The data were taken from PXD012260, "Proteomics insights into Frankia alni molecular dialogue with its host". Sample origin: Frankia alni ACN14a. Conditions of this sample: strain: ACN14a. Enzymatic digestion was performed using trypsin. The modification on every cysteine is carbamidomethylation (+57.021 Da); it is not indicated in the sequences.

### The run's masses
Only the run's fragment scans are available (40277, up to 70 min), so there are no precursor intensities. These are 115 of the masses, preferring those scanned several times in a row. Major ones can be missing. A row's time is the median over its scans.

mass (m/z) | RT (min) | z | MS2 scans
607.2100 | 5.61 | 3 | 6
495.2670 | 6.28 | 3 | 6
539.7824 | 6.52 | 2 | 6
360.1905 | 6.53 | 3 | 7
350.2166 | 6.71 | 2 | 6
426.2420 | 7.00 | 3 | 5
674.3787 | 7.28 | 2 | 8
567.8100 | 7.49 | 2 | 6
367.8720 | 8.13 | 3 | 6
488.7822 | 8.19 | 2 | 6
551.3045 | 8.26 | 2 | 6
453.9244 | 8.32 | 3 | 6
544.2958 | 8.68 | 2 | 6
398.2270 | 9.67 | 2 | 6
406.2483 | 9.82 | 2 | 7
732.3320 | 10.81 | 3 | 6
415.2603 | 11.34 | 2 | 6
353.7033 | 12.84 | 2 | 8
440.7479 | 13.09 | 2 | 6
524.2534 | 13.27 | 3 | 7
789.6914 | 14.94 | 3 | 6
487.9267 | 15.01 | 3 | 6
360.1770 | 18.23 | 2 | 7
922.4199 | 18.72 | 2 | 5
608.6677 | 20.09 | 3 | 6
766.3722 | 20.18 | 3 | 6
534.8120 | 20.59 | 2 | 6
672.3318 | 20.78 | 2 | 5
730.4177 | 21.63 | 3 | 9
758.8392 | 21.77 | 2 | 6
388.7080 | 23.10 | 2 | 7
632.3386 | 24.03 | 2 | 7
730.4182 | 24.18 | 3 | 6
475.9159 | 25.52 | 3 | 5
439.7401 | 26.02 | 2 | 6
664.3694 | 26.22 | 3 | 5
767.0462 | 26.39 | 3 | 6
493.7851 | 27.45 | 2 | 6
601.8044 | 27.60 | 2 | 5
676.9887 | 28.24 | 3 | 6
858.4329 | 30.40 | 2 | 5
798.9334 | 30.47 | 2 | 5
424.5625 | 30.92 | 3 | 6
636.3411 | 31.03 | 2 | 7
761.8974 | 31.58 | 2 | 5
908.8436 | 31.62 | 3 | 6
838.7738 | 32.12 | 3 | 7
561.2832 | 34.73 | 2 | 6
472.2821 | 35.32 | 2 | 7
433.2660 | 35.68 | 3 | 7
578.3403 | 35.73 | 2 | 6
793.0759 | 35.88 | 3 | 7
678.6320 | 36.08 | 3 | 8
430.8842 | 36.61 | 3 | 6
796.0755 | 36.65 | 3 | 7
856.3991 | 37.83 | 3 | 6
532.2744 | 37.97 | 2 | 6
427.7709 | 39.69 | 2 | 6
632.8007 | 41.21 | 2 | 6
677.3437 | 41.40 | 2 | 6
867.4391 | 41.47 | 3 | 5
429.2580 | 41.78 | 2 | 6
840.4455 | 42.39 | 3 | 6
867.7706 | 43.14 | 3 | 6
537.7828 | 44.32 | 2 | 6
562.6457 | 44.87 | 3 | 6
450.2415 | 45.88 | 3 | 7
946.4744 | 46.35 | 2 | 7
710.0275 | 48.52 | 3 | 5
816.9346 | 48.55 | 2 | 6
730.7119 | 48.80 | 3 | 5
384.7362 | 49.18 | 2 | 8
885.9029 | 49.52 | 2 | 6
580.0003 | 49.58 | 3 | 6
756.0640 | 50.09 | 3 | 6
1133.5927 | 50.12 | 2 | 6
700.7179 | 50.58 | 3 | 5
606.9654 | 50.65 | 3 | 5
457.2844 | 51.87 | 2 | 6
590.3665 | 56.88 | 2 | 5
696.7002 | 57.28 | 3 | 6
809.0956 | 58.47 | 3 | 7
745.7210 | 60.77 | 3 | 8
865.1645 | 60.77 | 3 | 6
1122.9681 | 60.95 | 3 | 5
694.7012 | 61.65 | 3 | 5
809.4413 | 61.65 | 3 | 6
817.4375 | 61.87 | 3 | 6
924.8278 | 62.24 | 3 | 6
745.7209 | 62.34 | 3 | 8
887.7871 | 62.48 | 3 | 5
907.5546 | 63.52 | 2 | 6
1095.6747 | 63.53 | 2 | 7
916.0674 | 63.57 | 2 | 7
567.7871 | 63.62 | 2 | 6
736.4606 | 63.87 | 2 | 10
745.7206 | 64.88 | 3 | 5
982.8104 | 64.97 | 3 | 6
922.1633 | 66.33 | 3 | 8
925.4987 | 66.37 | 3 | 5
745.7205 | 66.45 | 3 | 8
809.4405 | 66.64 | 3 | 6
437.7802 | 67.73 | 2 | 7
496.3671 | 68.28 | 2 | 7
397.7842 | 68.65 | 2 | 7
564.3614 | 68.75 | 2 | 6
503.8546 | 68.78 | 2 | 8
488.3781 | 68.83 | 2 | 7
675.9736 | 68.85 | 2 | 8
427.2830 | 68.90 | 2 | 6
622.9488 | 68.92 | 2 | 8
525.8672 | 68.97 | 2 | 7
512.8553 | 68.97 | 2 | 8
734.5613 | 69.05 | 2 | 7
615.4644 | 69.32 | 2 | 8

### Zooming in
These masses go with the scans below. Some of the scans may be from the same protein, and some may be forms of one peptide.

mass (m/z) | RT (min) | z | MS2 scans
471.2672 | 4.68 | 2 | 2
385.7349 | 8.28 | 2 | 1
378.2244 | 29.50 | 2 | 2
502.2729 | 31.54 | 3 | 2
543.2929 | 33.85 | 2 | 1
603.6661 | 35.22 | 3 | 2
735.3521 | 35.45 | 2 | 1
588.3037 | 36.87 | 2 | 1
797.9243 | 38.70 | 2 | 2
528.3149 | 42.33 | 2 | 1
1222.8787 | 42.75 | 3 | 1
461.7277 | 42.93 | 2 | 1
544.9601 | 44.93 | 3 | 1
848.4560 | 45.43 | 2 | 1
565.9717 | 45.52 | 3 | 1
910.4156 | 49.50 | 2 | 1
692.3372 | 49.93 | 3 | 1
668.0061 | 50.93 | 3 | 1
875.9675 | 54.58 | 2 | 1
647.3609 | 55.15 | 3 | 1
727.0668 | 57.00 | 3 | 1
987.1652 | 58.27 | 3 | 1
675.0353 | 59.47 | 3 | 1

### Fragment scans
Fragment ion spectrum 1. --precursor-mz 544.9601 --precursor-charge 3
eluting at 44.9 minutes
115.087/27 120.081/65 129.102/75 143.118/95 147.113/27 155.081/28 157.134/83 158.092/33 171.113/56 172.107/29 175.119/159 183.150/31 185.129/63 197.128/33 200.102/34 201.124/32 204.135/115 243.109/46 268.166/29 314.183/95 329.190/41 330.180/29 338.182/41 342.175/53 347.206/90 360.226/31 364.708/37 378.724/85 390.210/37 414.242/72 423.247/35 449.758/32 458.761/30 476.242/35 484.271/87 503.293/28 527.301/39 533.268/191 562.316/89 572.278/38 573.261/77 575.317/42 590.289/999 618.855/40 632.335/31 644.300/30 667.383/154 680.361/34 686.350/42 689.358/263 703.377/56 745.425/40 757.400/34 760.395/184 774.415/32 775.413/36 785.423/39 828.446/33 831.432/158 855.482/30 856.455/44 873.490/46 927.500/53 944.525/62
Peaks accounted for:
m/z 175.12: y1
m/z 347.21: y3
m/z 476.24: y4
m/z 533.27: y5
m/z 689.36: y7
m/z 760.40: y8
m/z 831.43: y9
m/z 200.10: b2
m/z 590.29: b5
m/z 703.38: b6
m/z 873.49: b8
m/z 944.53: b9
m/z 158.09: y1-NH3
m/z 329.19: y3-H2O
m/z 330.18: y3-NH3
m/z 572.28: b5-H2O
m/z 573.26: b5-NH3
m/z 686.35: b6-NH3
m/z 785.42: b7-NH3
m/z 855.48: b8-H2O
m/z 856.46: b8-NH3
m/z 927.50: b9-NH3
m/z 172.11: a2
m/z 143.12: VA-CO internal
m/z 171.11: VA internal
m/z 120.08: immonium F
Rank 1: QAFKDIVAAVGGETAR
Posterior probability: 0.99
From: Carbamoyl phosphate synthase large chain (carB, Q0RF81)

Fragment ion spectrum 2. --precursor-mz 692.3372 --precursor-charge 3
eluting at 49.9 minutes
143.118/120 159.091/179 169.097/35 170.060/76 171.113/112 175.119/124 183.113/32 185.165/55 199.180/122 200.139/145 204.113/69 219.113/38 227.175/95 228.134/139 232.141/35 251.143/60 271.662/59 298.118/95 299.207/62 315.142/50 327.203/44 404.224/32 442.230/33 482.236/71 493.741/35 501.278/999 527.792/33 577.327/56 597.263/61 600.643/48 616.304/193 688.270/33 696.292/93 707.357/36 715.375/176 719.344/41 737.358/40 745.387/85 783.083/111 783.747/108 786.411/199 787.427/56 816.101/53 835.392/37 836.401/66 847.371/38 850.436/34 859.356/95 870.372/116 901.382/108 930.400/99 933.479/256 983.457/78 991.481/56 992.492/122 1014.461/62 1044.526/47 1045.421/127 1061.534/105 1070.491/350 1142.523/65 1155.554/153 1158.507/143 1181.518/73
Peaks accounted for:
m/z 175.12: y1
m/z 232.14: y2
m/z 404.22: y4
m/z 501.28: y5
m/z 251.14: y5²⁺
m/z 616.30: y6
m/z 715.38: y7
m/z 786.41: y8
m/z 933.48: y9
m/z 1061.53: y10
m/z 171.11: b2
m/z 228.13: b3
m/z 327.20: b4
m/z 442.23: b5
m/z 901.38: b10
m/z 1014.46: b11
m/z 1142.52: b12
m/z 143.12: a2
m/z 200.14: a3
m/z 299.21: a4
m/z 169.10: PA internal
m/z 219.11: FA internal
Rank 1: AVGVDAGGCNIQFAVDPATGR
Posterior probability: 0.99
From: Carbamoyl phosphate synthase large chain (carB, Q0RF81)
Probably co-isolated: LLLDAYGYEGDR (2+), giving b2 227.18, y6 696.29, y7 859.36, y8 930.40, y9 1045.42, y10 1158.51

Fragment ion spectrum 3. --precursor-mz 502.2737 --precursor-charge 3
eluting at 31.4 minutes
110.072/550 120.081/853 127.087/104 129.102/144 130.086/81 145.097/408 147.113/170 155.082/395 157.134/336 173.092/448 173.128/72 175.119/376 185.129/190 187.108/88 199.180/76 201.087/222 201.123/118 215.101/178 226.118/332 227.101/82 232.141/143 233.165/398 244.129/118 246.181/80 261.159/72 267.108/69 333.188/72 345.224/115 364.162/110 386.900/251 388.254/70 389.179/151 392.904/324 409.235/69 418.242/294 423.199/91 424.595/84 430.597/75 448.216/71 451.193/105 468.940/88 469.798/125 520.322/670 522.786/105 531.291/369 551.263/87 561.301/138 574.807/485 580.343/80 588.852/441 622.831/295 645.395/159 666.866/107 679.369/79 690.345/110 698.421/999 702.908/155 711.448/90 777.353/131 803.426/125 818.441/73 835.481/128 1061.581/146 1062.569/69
Peaks accounted for:
m/z 175.12: y1
m/z 698.42: y6
m/z 835.48: y7
m/z 418.24: y7²⁺
m/z 1061.58: y9
m/z 531.29: y9²⁺
m/z 574.81: y10²⁺
m/z 666.87: y12²⁺
m/z 173.09: b2
m/z 244.13: b3
m/z 409.24: y7-H2O²⁺
m/z 622.83: y11-NH3²⁺
m/z 155.08: b2-H2O
m/z 226.12: b3-H2O
m/z 145.10: a2
m/z 157.13: AI-CO internal
m/z 173.13: IS-CO internal
m/z 185.13: AI internal
m/z 187.11: VD-CO internal
m/z 201.12: IS internal
m/z 215.10: VD internal
m/z 227.10: PE internal
m/z 267.11: EH internal
m/z 364.16: PEH internal
m/z 451.19: SPEH internal
m/z 110.07: immonium H
Rank 1: ATAISPEHPVLVDR
Posterior probability: 0.99
From: Carbamoyl phosphate synthase large chain (carB, Q0RF81)

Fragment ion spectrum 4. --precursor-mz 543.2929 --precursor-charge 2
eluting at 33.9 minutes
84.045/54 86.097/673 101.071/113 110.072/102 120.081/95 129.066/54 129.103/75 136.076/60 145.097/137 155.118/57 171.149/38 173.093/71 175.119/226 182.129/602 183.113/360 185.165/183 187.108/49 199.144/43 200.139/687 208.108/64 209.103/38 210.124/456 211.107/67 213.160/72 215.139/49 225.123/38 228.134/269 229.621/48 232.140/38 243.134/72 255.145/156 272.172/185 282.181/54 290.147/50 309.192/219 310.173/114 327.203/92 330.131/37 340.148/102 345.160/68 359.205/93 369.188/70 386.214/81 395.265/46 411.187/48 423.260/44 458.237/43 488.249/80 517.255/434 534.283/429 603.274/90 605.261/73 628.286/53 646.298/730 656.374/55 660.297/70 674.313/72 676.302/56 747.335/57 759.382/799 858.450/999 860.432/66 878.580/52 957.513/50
Peaks accounted for:
m/z 175.12: y1
m/z 272.17: y2
m/z 386.21: y3
m/z 517.26: y4
m/z 646.30: y5
m/z 759.38: y6
m/z 858.45: y7
m/z 957.51: y8
m/z 228.13: b2
m/z 327.20: b3
m/z 255.15: y2-NH3
m/z 369.19: y3-NH3
m/z 628.29: y5-H2O
m/z 210.12: b2-H2O
m/z 211.11: b2-NH3
m/z 309.19: b3-H2O
m/z 310.17: b3-NH3
m/z 423.26: b4-NH3
m/z 101.07: a1
m/z 200.14: a2
m/z 534.28: precursor-H2O²⁺
m/z 171.15: VV-CO internal
m/z 185.17: VI-CO internal
m/z 199.14: VV internal
m/z 213.16: VI internal
m/z 215.14: IE-CO internal
m/z 225.12: IE-H2O internal
m/z 243.13: IE internal
m/z 84.05: immonium E-H2O
m/z 86.10: immonium L/I
Rank 1: QVVIEMNPR
Posterior probability: 0.99
From: Carbamoyl phosphate synthase large chain (carB, Q0RF81)

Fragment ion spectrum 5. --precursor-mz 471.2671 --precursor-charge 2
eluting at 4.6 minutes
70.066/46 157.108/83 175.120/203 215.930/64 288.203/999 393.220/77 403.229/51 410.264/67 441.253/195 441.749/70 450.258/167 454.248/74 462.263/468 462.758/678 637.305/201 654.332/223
Peaks accounted for:
m/z 175.12: y1
m/z 288.20: y2
m/z 403.23: y3
m/z 410.26: b3
m/z 654.33: b5
m/z 157.11: y1-H2O
m/z 637.31: b5-NH3
m/z 462.26: precursor-H2O²⁺
m/z 462.76: precursor-NH3²⁺
m/z 70.07: immonium P
Rank 1: PRREDLR
Posterior probability: 0.95
From: Carbamoyl phosphate synthase large chain (carB, Q0RF81)

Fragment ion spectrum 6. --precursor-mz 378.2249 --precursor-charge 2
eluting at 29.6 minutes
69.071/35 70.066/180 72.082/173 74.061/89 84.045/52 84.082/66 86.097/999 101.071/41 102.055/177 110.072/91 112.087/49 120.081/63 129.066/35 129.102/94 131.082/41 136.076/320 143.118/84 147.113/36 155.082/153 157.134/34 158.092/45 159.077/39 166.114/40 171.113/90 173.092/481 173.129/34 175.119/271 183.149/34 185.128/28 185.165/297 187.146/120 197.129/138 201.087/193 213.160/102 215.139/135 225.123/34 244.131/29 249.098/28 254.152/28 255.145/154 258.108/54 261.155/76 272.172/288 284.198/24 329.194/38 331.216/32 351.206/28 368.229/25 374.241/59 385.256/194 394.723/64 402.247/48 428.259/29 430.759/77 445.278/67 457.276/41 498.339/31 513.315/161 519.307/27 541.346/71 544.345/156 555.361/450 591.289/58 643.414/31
Peaks accounted for:
m/z 175.12: y1
m/z 272.17: y2
m/z 385.26: y3
m/z 498.34: y4
m/z 555.36: y5
m/z 201.09: b2
m/z 258.11: b3
m/z 158.09: y1-NH3
m/z 255.15: y2-NH3
m/z 368.23: y3-NH3
m/z 173.09: a2
m/z 143.12: GL-CO internal
m/z 171.11: GL internal
m/z 284.20: GLL internal
m/z 70.07: immonium P
m/z 84.05: immonium E-H2O
m/z 86.10: immonium L/I
m/z 102.06: immonium E
m/z 112.09: immonium R-NH3
Rank 1: AEGLLPR
Posterior probability: 0.99
From: Carbamoyl phosphate synthase large chain (carB, Q0RF81)

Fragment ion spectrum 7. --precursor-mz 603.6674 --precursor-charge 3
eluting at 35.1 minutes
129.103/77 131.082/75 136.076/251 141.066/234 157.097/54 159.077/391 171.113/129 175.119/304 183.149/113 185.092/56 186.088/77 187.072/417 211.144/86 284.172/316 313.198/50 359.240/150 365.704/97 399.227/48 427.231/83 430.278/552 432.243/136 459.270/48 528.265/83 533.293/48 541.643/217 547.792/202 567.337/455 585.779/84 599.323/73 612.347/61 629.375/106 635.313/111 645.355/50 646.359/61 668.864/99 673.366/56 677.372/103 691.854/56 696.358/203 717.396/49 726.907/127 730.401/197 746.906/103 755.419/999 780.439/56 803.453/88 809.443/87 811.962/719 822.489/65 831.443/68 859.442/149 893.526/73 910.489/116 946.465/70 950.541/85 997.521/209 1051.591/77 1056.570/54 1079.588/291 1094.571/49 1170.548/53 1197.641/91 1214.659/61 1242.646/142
Peaks accounted for:
m/z 175.12: y1
m/z 359.24: y3
m/z 430.28: y4
m/z 567.34: y5
m/z 284.17: y5²⁺
m/z 730.40: y6
m/z 365.70: y6²⁺
m/z 859.44: y7
m/z 1197.64: y10
m/z 599.32: y10²⁺
m/z 677.37: y11²⁺
m/z 726.91: y12²⁺
m/z 755.42: y13²⁺
m/z 811.96: y14²⁺
m/z 541.64: y14³⁺
m/z 187.07: b2
m/z 612.35: b6
m/z 822.49: b8
m/z 950.54: b9
m/z 1079.59: b10
m/z 1242.65: b11
m/z 668.86: y11-NH3²⁺
m/z 746.91: y13-NH3²⁺
m/z 803.45: y14-NH3²⁺
m/z 159.08: a2
m/z 1051.59: a10
m/z 1214.66: a11
m/z 129.10: GV-CO internal
m/z 157.10: GV internal
m/z 171.11: LG internal
m/z 313.20: GVR internal
m/z 136.08: immonium Y
Rank 1: GELGVRPLQEYHAALR
Posterior probability: 0.90
From: Carbamoyl phosphate synthase large chain (carB, Q0RF81)
Probably co-isolated: LPSTIYTPSTK (2+), giving b2 211.14, b4 399.23, y4 432.24, y5 533.29, y6 696.36, y7 809.44, y8 910.49, y9 997.52, y10 1094.57

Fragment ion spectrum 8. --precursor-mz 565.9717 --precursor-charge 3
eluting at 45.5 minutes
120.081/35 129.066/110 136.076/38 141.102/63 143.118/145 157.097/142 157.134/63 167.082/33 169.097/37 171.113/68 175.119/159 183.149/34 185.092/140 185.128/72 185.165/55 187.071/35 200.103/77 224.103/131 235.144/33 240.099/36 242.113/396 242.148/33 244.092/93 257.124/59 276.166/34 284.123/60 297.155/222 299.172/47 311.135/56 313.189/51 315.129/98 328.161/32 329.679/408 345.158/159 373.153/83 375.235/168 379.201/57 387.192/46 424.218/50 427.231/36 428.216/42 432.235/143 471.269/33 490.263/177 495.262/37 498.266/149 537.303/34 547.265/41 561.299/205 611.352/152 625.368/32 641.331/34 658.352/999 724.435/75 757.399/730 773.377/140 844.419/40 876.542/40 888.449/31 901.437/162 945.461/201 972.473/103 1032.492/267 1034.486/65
Peaks accounted for:
m/z 175.12: y1
m/z 276.17: y2
m/z 375.24: y3
m/z 490.26: y4
m/z 561.30: y5
m/z 658.35: y6
m/z 329.68: y6²⁺
m/z 773.38: y7
m/z 387.19: y7²⁺
m/z 844.42: y8
m/z 901.44: y9
m/z 972.47: y10
m/z 171.11: b2
m/z 299.17: b3
m/z 427.23: b4
m/z 498.27: b5
m/z 611.35: b6
m/z 724.44: b7
m/z 641.33: y6-NH3
m/z 143.12: a2
m/z 129.07: AG internal
m/z 141.10: PA-CO internal
m/z 157.13: AL-CO internal
m/z 169.10: PA internal
m/z 185.13: AL internal
m/z 187.07: AD internal
m/z 200.10: QA internal
m/z 242.15: LAG internal
m/z 244.09: GAD internal
m/z 257.12: QQ internal
m/z 284.12: ADP internal
m/z 313.19: QAL internal
m/z 315.13: AGAD internal
m/z 328.16: QQA internal
Rank 1: AVQQALLAGADPADVTR
Posterior probability: 0.99
From: Carbamoyl phosphate synthase large chain (carB, Q0RF81)

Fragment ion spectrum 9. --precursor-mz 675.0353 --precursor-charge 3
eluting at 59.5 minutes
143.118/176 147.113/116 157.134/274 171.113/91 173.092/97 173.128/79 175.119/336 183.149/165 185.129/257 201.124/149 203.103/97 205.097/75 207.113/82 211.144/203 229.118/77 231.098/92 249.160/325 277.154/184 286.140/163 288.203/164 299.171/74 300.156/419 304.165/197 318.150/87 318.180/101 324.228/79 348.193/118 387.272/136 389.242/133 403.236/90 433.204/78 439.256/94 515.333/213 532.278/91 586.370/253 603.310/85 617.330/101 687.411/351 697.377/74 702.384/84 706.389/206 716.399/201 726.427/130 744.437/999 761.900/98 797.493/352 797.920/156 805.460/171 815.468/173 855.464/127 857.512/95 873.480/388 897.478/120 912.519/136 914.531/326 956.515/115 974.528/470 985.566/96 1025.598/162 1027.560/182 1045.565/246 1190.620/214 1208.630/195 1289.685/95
Peaks accounted for:
m/z 175.12: y1
m/z 288.20: y2
m/z 387.27: y3
m/z 515.33: y4
m/z 586.37: y5
m/z 687.41: y6
m/z 744.44: y7
m/z 873.48: y8
m/z 974.53: y9
m/z 1045.57: y10
m/z 1208.63: y11
m/z 185.13: b2
m/z 300.16: b3
m/z 617.33: b6
m/z 716.40: b7
m/z 815.47: b8
m/z 726.43: y7-H2O
m/z 855.46: y8-H2O
m/z 956.52: y9-H2O
m/z 1027.56: y10-H2O
m/z 1190.62: y11-H2O
m/z 1289.69: y12-H2O
m/z 157.13: a2
m/z 143.12: LG-CO internal
m/z 171.11: LG internal
m/z 173.09: AT internal
m/z 201.12: DL-CO internal
m/z 203.10: TE-CO internal
m/z 205.10: GF internal
m/z 229.12: DL internal
m/z 231.10: TE internal
m/z 286.14: DLG internal
m/z 299.17: AQV internal
m/z 304.17: GFV internal
m/z 318.18: LGF internal
m/z 403.24: GFVV internal
Rank 1: LADLGFVVYATEGTAQVLR
Posterior probability: 0.99
From: Carbamoyl phosphate synthase large chain (carB, Q0RF81)
Probably co-isolated: YLAVVSAFSTAGGINAILEK (3+), giving y1 147.11, b2 277.15, b3 348.19, y3 389.24, y8 857.51, y9 914.53, y10 985.57

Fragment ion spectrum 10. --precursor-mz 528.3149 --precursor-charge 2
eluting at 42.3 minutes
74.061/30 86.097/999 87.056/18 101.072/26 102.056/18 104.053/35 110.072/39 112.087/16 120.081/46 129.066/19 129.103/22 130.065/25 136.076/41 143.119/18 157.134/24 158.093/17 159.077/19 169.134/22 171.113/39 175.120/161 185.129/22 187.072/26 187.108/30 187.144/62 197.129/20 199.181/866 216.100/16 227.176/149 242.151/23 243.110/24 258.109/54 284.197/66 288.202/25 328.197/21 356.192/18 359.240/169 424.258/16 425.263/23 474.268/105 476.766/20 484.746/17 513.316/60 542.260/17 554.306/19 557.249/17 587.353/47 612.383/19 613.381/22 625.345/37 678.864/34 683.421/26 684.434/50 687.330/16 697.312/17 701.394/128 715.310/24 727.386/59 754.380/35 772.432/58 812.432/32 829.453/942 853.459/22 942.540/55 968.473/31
Peaks accounted for:
m/z 175.12: y1
m/z 288.20: y2
m/z 359.24: y3
m/z 474.27: y4
m/z 587.35: y5
m/z 701.39: y6
m/z 772.43: y7
m/z 829.45: y8
m/z 942.54: y9
m/z 227.18: b2
m/z 284.20: b3
m/z 158.09: y1-NH3
m/z 812.43: y8-NH3
m/z 199.18: a2
m/z 101.07: GA-CO internal
m/z 129.07: GA internal
m/z 143.12: IG-CO internal
m/z 157.13: AI-CO internal
m/z 159.08: DA-CO internal
m/z 171.11: IG internal
m/z 185.13: AI internal
m/z 187.07: DA internal
m/z 242.15: IGA internal
m/z 243.11: GAN internal
m/z 356.19: IGAN internal
m/z 86.10: immonium L/I
m/z 87.06: immonium N
m/z 112.09: immonium R-NH3
Rank 1: LIGANIDAIR
Posterior probability: 0.99
From: Carbamoyl phosphate synthase large chain (carB, Q0RF81)

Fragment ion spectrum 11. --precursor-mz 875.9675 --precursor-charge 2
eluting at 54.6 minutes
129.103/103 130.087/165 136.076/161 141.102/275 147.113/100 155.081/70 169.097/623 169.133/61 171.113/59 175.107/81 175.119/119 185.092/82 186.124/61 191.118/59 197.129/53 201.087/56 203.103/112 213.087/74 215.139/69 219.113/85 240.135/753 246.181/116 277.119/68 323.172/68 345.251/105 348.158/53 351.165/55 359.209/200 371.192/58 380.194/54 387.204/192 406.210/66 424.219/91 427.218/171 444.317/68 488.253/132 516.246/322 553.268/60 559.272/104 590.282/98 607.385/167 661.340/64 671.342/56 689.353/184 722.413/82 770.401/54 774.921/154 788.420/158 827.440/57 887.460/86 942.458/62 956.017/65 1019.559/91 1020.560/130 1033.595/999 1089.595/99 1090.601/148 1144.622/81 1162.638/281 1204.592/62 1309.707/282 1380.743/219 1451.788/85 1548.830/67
Peaks accounted for:
m/z 147.11: y1
m/z 246.18: y2
m/z 345.25: y3
m/z 444.32: y4
m/z 607.39: y5
m/z 722.41: y6
m/z 1033.60: y9
m/z 1162.64: y10
m/z 1309.71: y11
m/z 1380.74: y12
m/z 1451.79: y13
m/z 1548.83: y14
m/z 774.92: y14²⁺
m/z 203.10: b2
m/z 371.19: b4
m/z 129.10: y1-H2O
m/z 130.09: y1-NH3
m/z 1144.62: y10-H2O
m/z 185.09: b2-H2O
m/z 424.22: b5-H2O
m/z 175.11: a2
m/z 240.14: PAA internal
m/z 348.16: AFE internal
m/z 387.20: PAAF internal
m/z 427.22: PTLD internal
m/z 516.25: PAAFE internal
m/z 590.28: PTLDY internal
m/z 689.35: PTLDYV internal
m/z 136.08: immonium Y
Rank 1: TTPAAFEPTLDYVVVK
Posterior probability: 0.99
From: Carbamoyl phosphate synthase large chain (carB, Q0RF81)

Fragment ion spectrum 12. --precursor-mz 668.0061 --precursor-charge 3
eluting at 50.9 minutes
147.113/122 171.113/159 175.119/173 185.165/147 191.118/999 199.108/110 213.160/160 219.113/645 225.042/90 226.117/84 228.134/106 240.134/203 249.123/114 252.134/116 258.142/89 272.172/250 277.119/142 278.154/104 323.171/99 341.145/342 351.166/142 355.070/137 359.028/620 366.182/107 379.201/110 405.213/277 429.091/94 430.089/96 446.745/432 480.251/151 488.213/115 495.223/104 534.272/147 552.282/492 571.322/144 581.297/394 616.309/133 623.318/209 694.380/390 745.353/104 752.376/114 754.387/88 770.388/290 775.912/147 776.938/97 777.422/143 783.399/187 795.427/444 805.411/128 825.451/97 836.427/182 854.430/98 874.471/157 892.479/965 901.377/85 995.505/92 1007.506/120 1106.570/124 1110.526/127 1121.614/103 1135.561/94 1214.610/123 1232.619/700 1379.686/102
Peaks accounted for:
m/z 147.11: y1
m/z 278.15: y2
m/z 379.20: y3
m/z 480.25: y4
m/z 581.30: y5
m/z 694.38: y6
m/z 795.43: y7
m/z 892.48: y8
m/z 446.75: y8²⁺
m/z 1007.51: y9
m/z 1135.56: y11
m/z 1232.62: y12
m/z 1379.69: y13
m/z 219.11: b2
m/z 366.18: b3
m/z 495.22: b4
m/z 623.32: b5
m/z 770.39: b6
m/z 995.51: b9
m/z 1110.53: b10
m/z 777.42: y7-H2O
m/z 874.47: y8-H2O
m/z 1214.61: y12-H2O
m/z 752.38: b6-H2O
m/z 191.12: a2
m/z 171.11: PT-CO internal
m/z 199.11: PT internal
m/z 226.12: PGA internal
m/z 249.12: FE-CO internal
m/z 277.12: FE internal
m/z 341.15: PGAD internal
m/z 405.21: FEK internal
m/z 552.28: FEKF internal
Rank 1: FAFEKFPGADPTLTTTMK
Posterior probability: 0.99
From: Carbamoyl phosphate synthase large chain (carB, Q0RF81)

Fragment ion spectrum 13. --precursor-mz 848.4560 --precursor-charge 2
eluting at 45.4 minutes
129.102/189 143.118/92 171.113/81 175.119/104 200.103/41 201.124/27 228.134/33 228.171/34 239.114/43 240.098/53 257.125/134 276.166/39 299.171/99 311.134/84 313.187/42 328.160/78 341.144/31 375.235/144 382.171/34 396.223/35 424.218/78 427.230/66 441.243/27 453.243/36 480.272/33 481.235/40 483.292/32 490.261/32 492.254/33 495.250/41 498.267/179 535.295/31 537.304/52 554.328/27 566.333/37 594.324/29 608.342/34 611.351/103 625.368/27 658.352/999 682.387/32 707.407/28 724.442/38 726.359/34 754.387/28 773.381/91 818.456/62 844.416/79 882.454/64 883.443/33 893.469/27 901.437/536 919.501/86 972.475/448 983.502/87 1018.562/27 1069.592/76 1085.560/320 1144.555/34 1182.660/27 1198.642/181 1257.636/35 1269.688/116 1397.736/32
Same neutral mass as scan 8, in a different charge state and at about the same time. Recurring here: scan 8's y2, y3, y4, y6, y7, y8, y9 and y10.
Peaks accounted for:
m/z 175.12: y1
m/z 276.17: y2
m/z 375.24: y3
m/z 490.26: y4
m/z 658.35: y6
m/z 773.38: y7
m/z 844.42: y8
m/z 901.44: y9
m/z 972.48: y10
m/z 1085.56: y11
m/z 1198.64: y12
m/z 1269.69: y13
m/z 1397.74: y14
m/z 171.11: b2
m/z 299.17: b3
m/z 427.23: b4
m/z 498.27: b5
m/z 611.35: b6
m/z 724.44: b7
m/z 594.32: b6-NH3
m/z 707.41: b7-NH3
m/z 143.12: a2
m/z 200.10: QA internal
m/z 201.12: VT internal
m/z 228.13: VQ internal
m/z 257.13: QQ internal
m/z 313.19: QAL internal
m/z 328.16: QQA internal
m/z 341.14: GADP internal
m/z 441.24: QQAL internal
Rank 1: AVQQALLAGADPADVTR
Posterior probability: 0.99
From: Carbamoyl phosphate synthase large chain (carB, Q0RF81)

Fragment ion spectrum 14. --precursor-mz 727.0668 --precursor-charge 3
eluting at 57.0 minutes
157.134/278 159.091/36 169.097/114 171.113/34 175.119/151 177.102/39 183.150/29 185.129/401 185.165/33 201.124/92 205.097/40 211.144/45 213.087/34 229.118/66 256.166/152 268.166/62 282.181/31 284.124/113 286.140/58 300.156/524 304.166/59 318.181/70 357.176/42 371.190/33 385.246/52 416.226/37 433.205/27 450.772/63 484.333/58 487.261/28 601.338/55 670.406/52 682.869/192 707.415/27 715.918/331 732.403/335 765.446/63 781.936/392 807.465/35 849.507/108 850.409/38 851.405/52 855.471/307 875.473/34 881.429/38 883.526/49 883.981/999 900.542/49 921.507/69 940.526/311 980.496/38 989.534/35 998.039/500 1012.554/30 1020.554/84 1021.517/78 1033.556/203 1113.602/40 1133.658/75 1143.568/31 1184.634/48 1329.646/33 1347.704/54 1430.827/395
Relative to scan 9, this peptide measures about 156.09 Da heavier. Recurring here: scan 9's b2, b3 and y1. Shifted by that mass: scan 9's y7 to 900.54 (y8 here).
Peaks accounted for:
m/z 175.12: y1
m/z 900.54: y8
m/z 450.77: y8²⁺
m/z 601.34: y11²⁺
m/z 682.87: y12²⁺
m/z 732.40: y13²⁺
m/z 781.94: y14²⁺
m/z 855.47: y15²⁺
m/z 883.98: y16²⁺
m/z 940.53: y17²⁺
m/z 998.04: y18²⁺
m/z 1033.56: y19²⁺
m/z 185.13: b2
m/z 300.16: b3
m/z 1012.55: y9-NH3
m/z 1113.60: y10-NH3
m/z 1184.63: y11-NH3
m/z 1347.70: y12-NH3
m/z 875.47: y16-NH3²⁺
m/z 157.13: a2
m/z 171.11: LG internal
m/z 177.10: GF-CO internal
m/z 201.12: DL-CO internal
m/z 205.10: GF internal
m/z 229.12: DL internal
m/z 286.14: DLG internal
m/z 304.17: GFV internal
m/z 318.18: LGF internal
m/z 357.18: ADLG internal
Rank 1: LADLGFVVYATEGTAQVLRR
Posterior probability: 0.99
From: Carbamoyl phosphate synthase large chain (carB, Q0RF81)

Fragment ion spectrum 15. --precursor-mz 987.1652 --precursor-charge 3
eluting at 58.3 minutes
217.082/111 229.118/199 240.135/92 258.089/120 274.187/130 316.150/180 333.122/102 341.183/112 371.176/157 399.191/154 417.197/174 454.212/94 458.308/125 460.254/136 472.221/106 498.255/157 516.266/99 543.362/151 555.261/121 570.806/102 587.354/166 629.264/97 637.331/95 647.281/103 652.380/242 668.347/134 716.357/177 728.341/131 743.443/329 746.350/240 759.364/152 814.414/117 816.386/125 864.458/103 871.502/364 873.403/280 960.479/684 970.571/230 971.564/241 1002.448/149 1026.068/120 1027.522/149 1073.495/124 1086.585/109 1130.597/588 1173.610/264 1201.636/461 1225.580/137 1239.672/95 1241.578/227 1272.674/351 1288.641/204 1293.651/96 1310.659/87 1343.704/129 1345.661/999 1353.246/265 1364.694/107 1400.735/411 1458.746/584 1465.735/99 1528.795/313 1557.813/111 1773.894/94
Peaks accounted for:
m/z 274.19: y2
m/z 458.31: y4
m/z 587.35: y5
m/z 743.44: y7
m/z 871.50: y8
m/z 970.57: y9
m/z 1130.60: y10
m/z 1201.64: y11
m/z 1272.67: y12
m/z 1343.70: y13
m/z 1400.74: y14
m/z 1528.80: y15
m/z 333.12: b3
m/z 647.28: b7
m/z 746.35: b8
m/z 629.26: b7-H2O
m/z 728.34: b8-H2O
m/z 371.18: PCI internal
m/z 472.22: PCIT internal
Rank 1: TACVSAGVPCITTIQGAAACVQGVEALVR
Posterior probability: 0.99
From: Carbamoyl phosphate synthase large chain (carB, Q0RF81)

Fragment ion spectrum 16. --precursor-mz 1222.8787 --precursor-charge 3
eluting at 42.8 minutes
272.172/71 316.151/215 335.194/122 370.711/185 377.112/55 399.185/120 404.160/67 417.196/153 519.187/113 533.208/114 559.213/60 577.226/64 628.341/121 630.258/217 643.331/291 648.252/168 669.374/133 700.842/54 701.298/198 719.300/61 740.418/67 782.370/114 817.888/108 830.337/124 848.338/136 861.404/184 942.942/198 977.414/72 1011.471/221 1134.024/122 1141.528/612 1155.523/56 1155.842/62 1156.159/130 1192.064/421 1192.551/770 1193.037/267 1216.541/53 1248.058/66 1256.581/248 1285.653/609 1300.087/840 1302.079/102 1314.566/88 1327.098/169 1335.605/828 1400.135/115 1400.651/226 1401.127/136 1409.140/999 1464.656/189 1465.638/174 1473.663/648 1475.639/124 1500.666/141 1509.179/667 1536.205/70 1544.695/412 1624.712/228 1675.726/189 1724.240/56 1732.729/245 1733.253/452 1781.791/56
Peaks accounted for:
m/z 272.17: y2
m/z 669.37: y6
m/z 335.19: y6²⁺
m/z 740.42: y7
m/z 370.71: y7²⁺
m/z 1285.65: y12
m/z 643.33: y12²⁺
m/z 1400.65: y13
m/z 700.84: y13²⁺
m/z 782.37: y14²⁺
m/z 817.89: y15²⁺
m/z 861.40: y16²⁺
m/z 942.94: y17²⁺
m/z 1011.47: y18²⁺
m/z 1141.53: y20²⁺
m/z 1192.06: y21²⁺
m/z 1256.58: y22²⁺
m/z 1300.09: y23²⁺
m/z 1335.61: y24²⁺
m/z 1409.14: y25²⁺
m/z 1473.66: y26²⁺
m/z 1509.18: y27²⁺
m/z 1544.70: y28²⁺
m/z 1624.71: y29²⁺
m/z 1732.73: y31²⁺
m/z 316.15: b3
m/z 417.20: b4
m/z 577.23: b5
m/z 719.30: b7
m/z 848.34: b8
m/z 1248.06: y22-NH3²⁺
m/z 1327.10: y24-NH3²⁺
m/z 1400.14: y25-H2O²⁺
m/z 1464.66: y26-H2O²⁺
m/z 1500.67: y27-NH3²⁺
m/z 1536.21: y28-NH3²⁺
m/z 1724.24: y31-NH3²⁺
m/z 399.19: b4-H2O
m/z 559.21: b5-H2O
m/z 630.26: b6-H2O
m/z 701.30: b7-H2O
m/z 830.34: b8-H2O
m/z 977.41: b9-H2O
m/z 1216.54: precursor-NH3³⁺
m/z 377.11: DTC internal
m/z 404.16: TCAA internal
Rank 1: TVDTCAAEFASETPYHYSAYDSETEVAPSGRPR via the M+2 peak
Posterior probability: 0.99
From: Carbamoyl phosphate synthase large chain (carB, Q0RF81)

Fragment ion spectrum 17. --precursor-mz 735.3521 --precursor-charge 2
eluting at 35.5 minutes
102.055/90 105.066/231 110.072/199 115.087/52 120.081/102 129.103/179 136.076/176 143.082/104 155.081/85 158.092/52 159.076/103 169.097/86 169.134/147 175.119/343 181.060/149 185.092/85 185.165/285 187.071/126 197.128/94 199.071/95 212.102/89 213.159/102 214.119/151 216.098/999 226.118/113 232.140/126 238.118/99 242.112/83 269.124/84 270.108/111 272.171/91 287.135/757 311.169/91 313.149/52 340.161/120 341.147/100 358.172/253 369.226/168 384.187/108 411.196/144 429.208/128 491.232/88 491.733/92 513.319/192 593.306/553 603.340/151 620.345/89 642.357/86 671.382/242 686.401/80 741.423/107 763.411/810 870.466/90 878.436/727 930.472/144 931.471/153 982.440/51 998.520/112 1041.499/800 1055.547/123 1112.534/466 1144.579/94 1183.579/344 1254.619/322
Peaks accounted for:
m/z 175.12: y1
m/z 232.14: y2
m/z 593.31: y5
m/z 763.41: y7
m/z 878.44: y8
m/z 1041.50: y9
m/z 1112.53: y10
m/z 1183.58: y11
m/z 1254.62: y12
m/z 216.10: b2
m/z 287.14: b3
m/z 358.17: b4
m/z 429.21: b5
m/z 158.09: y1-NH3
m/z 199.07: b2-NH3
m/z 269.12: b3-H2O
m/z 270.11: b3-NH3
m/z 340.16: b4-H2O
m/z 341.15: b4-NH3
m/z 411.20: b5-H2O
m/z 115.09: AA-CO internal
m/z 143.08: AA internal
m/z 214.12: AAA internal
m/z 136.08: immonium Y
Rank 1: SQAAAYN(deam)GLPTYGR
Posterior probability: 0.99
From: Carbamoyl phosphate synthase large chain (carB, Q0RF81)

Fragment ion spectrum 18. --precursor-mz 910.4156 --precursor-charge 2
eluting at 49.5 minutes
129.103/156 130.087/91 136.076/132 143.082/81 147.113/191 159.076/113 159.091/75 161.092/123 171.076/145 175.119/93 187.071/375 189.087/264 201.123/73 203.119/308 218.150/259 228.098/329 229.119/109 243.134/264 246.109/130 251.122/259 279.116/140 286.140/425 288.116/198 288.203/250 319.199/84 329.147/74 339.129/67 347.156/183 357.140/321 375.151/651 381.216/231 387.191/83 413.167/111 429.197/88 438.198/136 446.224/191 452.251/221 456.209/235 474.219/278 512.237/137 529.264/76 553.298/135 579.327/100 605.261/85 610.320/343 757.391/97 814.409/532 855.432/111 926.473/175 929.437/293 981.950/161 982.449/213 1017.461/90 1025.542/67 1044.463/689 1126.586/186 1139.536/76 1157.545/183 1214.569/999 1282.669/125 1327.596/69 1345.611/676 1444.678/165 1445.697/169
Peaks accounted for:
m/z 147.11: y1
m/z 218.15: y2
m/z 381.22: y3
m/z 452.25: y4
m/z 553.30: y5
m/z 610.32: y6
m/z 757.39: y7
m/z 814.41: y8
m/z 929.44: y9
m/z 1044.46: y10
m/z 1157.55: y11
m/z 1214.57: y12
m/z 1345.61: y13
m/z 1444.68: y14
m/z 189.09: b2
m/z 246.11: b3
m/z 375.15: b4
m/z 474.22: b5
m/z 605.26: b6
m/z 129.10: y1-H2O
m/z 130.09: y1-NH3
m/z 201.12: y2-NH3
m/z 1139.54: y11-H2O
m/z 1327.60: y13-H2O
m/z 171.08: b2-H2O
m/z 228.10: b3-H2O
m/z 357.14: b4-H2O
m/z 456.21: b5-H2O
m/z 161.09: a2
m/z 347.16: a4
m/z 446.22: a5
m/z 159.08: TG internal
m/z 187.07: GE internal
m/z 229.12: EV internal
m/z 286.14: GEV internal
m/z 387.19: TGEV internal
m/z 136.08: immonium Y
Rank 1: STGEVMGIDDGFGTAYAK via the M+1 peak
Posterior probability: 0.99
From: Carbamoyl phosphate synthase large chain (carB, Q0RF81)

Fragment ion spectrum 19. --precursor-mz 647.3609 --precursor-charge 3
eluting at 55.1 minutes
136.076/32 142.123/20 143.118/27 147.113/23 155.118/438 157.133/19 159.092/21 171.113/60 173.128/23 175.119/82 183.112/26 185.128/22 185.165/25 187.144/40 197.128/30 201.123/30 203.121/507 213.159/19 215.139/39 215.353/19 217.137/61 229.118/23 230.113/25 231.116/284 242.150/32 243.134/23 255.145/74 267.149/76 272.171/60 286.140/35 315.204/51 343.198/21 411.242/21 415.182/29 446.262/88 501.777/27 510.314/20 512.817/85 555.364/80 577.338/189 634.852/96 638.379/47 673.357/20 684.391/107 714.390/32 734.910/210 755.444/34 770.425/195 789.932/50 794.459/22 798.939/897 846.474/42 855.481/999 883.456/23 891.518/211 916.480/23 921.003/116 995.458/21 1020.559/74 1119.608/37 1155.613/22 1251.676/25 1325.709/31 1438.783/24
Against scan 6, this peptide measures about 1184.63 Da heavier. Shared peaks include scan 6's y1, y2 and y5.
Peaks accounted for:
m/z 175.12: y1
m/z 272.17: y2
m/z 555.36: y5
m/z 755.44: y7
m/z 512.82: y9²⁺
m/z 577.34: y10²⁺
m/z 634.85: y11²⁺
m/z 734.91: y13²⁺
m/z 770.43: y14²⁺
m/z 798.94: y15²⁺
m/z 855.48: y16²⁺
m/z 921.00: y17²⁺
m/z 231.12: b2
m/z 255.15: y2-NH3
m/z 1251.68: y11-NH3
m/z 789.93: y15-H2O²⁺
m/z 846.47: y16-H2O²⁺
m/z 203.12: a2
m/z 143.12: LG-CO internal
m/z 171.11: LG internal
m/z 173.13: TV-CO internal
m/z 183.11: TV-H2O internal
m/z 201.12: TV internal
m/z 215.14: EL-CO internal
m/z 230.11: GAT internal
m/z 242.15: LGA internal
m/z 243.13: EL internal
m/z 343.20: LGAT internal
Rank 1: VMLGATVDELRAEGLLPR
Posterior probability: 0.99
From: Carbamoyl phosphate synthase large chain (carB, Q0RF81)
Probably co-isolated: FFDGLELVEPGVQVVHR (3+), giving y4 510.31, y7 794.46, y8 891.52, y9 1020.56

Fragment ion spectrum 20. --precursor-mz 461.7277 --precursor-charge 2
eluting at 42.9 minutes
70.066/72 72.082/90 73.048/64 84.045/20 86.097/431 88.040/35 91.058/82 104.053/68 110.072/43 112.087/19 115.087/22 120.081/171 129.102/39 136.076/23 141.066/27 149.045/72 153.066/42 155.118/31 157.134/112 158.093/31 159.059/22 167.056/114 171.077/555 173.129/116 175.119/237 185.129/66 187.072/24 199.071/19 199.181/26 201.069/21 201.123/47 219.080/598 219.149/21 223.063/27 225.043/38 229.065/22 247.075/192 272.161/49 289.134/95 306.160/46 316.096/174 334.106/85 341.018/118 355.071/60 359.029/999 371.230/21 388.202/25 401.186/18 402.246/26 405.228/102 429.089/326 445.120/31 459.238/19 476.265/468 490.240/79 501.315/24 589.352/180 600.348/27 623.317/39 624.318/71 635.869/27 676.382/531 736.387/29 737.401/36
Peaks accounted for:
m/z 175.12: y1
m/z 306.16: y2
m/z 405.23: y3
m/z 476.27: y4
m/z 589.35: y5
m/z 676.38: y6
m/z 247.08: b2
m/z 334.11: b3
m/z 158.09: y1-NH3
m/z 289.13: y2-NH3
m/z 388.20: y3-NH3
m/z 459.24: y4-NH3
m/z 229.07: b2-H2O
m/z 316.10: b3-H2O
m/z 88.04: a1
m/z 219.08: a2
m/z 157.13: IA-CO internal
m/z 173.13: SI-CO internal
m/z 185.13: IA internal
m/z 201.12: SI internal
m/z 272.16: SIA internal
m/z 371.23: SIAV internal
m/z 72.08: immonium V
m/z 86.10: immonium L/I
m/z 104.05: immonium M
m/z 112.09: immonium R-NH3
Rank 1: DMSIAVMR
Posterior probability: 0.99
From: Carbamoyl phosphate synthase large chain (carB, Q0RF81)

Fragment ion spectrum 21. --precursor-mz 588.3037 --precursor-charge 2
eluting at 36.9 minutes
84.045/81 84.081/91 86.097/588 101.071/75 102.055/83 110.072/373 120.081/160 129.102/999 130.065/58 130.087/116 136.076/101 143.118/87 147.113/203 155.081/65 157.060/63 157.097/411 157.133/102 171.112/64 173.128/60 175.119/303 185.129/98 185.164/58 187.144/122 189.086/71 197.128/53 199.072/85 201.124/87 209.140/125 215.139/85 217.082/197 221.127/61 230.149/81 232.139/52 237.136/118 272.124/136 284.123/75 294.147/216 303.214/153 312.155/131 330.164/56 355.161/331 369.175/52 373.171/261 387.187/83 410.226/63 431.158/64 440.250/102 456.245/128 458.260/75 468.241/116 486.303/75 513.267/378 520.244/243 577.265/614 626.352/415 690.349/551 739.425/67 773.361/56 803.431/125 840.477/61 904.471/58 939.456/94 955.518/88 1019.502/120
Peaks accounted for:
m/z 147.11: y1
m/z 294.15: y2
m/z 520.24: y4
m/z 577.27: y5
m/z 690.35: y6
m/z 803.43: y7
m/z 904.47: y8
m/z 1019.50: y9
m/z 157.10: b2
m/z 272.12: b3
m/z 373.17: b4
m/z 130.09: y1-NH3
m/z 230.15: y2-CH4SO
m/z 456.25: y4-CH4SO
m/z 513.27: y5-CH4SO
m/z 626.35: y6-CH4SO
m/z 840.48: y8-CH4SO
m/z 355.16: b4-H2O
m/z 468.24: b5-H2O
m/z 129.10: a2
m/z 143.12: LG-CO internal
m/z 155.08: GP internal
m/z 171.11: LG internal
m/z 187.14: TI-CO internal
m/z 189.09: DT-CO internal
m/z 197.13: TI-H2O internal
m/z 199.07: DT-H2O internal
m/z 215.14: TI internal
m/z 217.08: DT internal
m/z 284.12: GPE internal
m/z 312.16: DTI-H2O internal
m/z 330.16: DTI internal
m/z 431.16: GPEM(ox) internal
m/z 84.05: immonium E-H2O
m/z 84.08: immonium K-NH3
m/z 86.10: immonium L/I
m/z 102.06: immonium E
Rank 1: GVDTILGPEM(ox)K
Posterior probability: 0.99
From: Carbamoyl phosphate synthase large chain (carB, Q0RF81)

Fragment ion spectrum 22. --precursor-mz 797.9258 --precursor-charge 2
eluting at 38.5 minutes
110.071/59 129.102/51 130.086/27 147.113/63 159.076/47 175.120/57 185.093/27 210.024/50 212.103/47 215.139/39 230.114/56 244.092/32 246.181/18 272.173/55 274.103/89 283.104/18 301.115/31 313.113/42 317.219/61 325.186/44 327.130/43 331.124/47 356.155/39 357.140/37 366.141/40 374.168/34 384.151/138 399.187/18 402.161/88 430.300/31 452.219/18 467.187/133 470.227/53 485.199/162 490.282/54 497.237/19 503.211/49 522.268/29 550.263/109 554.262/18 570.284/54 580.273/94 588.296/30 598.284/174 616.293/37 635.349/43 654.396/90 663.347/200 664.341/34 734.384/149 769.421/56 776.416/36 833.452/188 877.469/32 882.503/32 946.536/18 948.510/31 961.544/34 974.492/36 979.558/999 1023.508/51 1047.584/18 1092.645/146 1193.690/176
Peaks accounted for:
m/z 147.11: y1
m/z 246.18: y2
m/z 317.22: y3
m/z 430.30: y4
m/z 654.40: y6
m/z 769.42: y7
m/z 882.50: y8
m/z 979.56: y9
m/z 490.28: y9²⁺
m/z 1092.65: y10
m/z 1193.69: y11
m/z 159.08: b2
m/z 274.10: b3
m/z 331.12: b4
m/z 402.16: b5
m/z 503.21: b6
m/z 616.29: b7
m/z 129.10: y1-H2O
m/z 130.09: y1-NH3
m/z 961.54: y9-H2O
m/z 313.11: b4-H2O
m/z 384.15: b5-H2O
m/z 485.20: b6-H2O
m/z 598.28: b7-H2O
m/z 374.17: a5
m/z 588.30: a7
m/z 212.10: GAT-H2O internal
m/z 215.14: TL internal
m/z 230.11: GAT internal
m/z 244.09: DGA internal
m/z 301.12: GDGA internal
m/z 550.26: PLDSH internal
m/z 663.35: PLDSHI internal
m/z 110.07: immonium H
Rank 1: TGDGATLPLDSHIAVK
Posterior probability: 0.99
From: Carbamoyl phosphate synthase large chain (carB, Q0RF81)

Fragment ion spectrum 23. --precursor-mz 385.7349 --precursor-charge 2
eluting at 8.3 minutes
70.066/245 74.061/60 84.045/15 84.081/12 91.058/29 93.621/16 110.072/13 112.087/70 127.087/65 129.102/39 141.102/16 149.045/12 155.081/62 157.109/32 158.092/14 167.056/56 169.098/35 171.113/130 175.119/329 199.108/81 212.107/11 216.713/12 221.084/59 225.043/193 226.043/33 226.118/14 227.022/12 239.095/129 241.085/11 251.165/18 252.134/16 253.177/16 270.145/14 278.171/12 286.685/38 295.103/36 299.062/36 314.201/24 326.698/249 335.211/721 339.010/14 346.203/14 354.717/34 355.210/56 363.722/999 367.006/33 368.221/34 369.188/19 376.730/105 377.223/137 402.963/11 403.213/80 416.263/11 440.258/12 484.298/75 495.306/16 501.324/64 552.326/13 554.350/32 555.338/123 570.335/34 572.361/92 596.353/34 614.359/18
Peaks accounted for:
m/z 175.12: y1
m/z 501.32: y4
m/z 251.17: y4²⁺
m/z 572.36: y5
m/z 286.69: y5²⁺
m/z 335.21: y6²⁺
m/z 199.11: b2
m/z 270.15: b3
m/z 596.35: b6
m/z 157.11: y1-H2O
m/z 158.09: y1-NH3
m/z 484.30: y4-NH3
m/z 555.34: y5-NH3
m/z 278.17: y5-NH3²⁺
m/z 326.70: y6-NH3²⁺
m/z 252.13: b3-H2O
m/z 74.06: a1
m/z 171.11: a2
m/z 376.73: precursor-H2O²⁺
m/z 377.22: precursor-NH3²⁺
m/z 141.10: PA-CO internal
m/z 169.10: PA internal
m/z 226.12: PAG internal
m/z 495.31: PAGIR internal
m/z 70.07: immonium P
m/z 112.09: immonium R-NH3
Rank 1: TPAGIRR
Posterior probability: 0.70
From: Carbamoyl phosphate synthase large chain (carB, Q0RF81), if the peptide is right

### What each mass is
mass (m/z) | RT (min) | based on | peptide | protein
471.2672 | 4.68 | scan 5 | PRREDLR | carB
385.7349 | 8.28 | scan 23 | TPAGIRR (uncertain) | carB, if the peptide is right
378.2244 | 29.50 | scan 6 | AEGLLPR | carB
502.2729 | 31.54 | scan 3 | ATAISPEHPVLVDR | carB
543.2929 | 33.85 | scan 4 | QVVIEMNPR | carB
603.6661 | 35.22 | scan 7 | GELGVRPLQEYHAALR | carB
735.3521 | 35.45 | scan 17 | SQAAAYN(deam)GLPTYGR | carB
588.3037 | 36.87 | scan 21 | GVDTILGPEM(ox)K | carB
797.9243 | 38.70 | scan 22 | TGDGATLPLDSHIAVK | carB
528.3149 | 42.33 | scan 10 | LIGANIDAIR | carB
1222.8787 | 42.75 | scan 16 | TVDTCAAEFASETPYHYSAYDSETEVAPSGRPR via the M+2 peak | carB
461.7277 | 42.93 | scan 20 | DMSIAVMR | carB
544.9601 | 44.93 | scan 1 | QAFKDIVAAVGGETAR | carB
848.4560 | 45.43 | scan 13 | AVQQALLAGADPADVTR | carB
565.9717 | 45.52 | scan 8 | AVQQALLAGADPADVTR | carB
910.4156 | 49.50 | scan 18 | STGEVMGIDDGFGTAYAK via the M+1 peak | carB
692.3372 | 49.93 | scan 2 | AVGVDAGGCNIQFAVDPATGR | carB
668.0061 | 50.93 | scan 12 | FAFEKFPGADPTLTTTMK | carB
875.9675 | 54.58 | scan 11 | TTPAAFEPTLDYVVVK | carB
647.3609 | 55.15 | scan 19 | VMLGATVDELRAEGLLPR | carB
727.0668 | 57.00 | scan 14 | LADLGFVVYATEGTAQVLRR | carB
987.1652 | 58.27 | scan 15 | TACVSAGVPCITTIQGAAACVQGVEALVR | carB
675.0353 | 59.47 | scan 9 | LADLGFVVYATEGTAQVLR | carB

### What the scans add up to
- Scans 1, 2, 3, 4, 5, 6, 7, 8, 9, 10, 11, 12, 13, 14, 15, 16, 17, 18, 19, 20, 21 and 22: 21 peptides of Carbamoyl phosphate synthase large chain (carB, Q0RF81). These scans cover residues 2-8, 115-124, 130-145, 266-303, 342-357, 361-378, 434-450, 518-550, 734-747, 861-894, 910-952, 972-991 and 1042-1086 of its 1261 residues. Scan 23 may belong here too.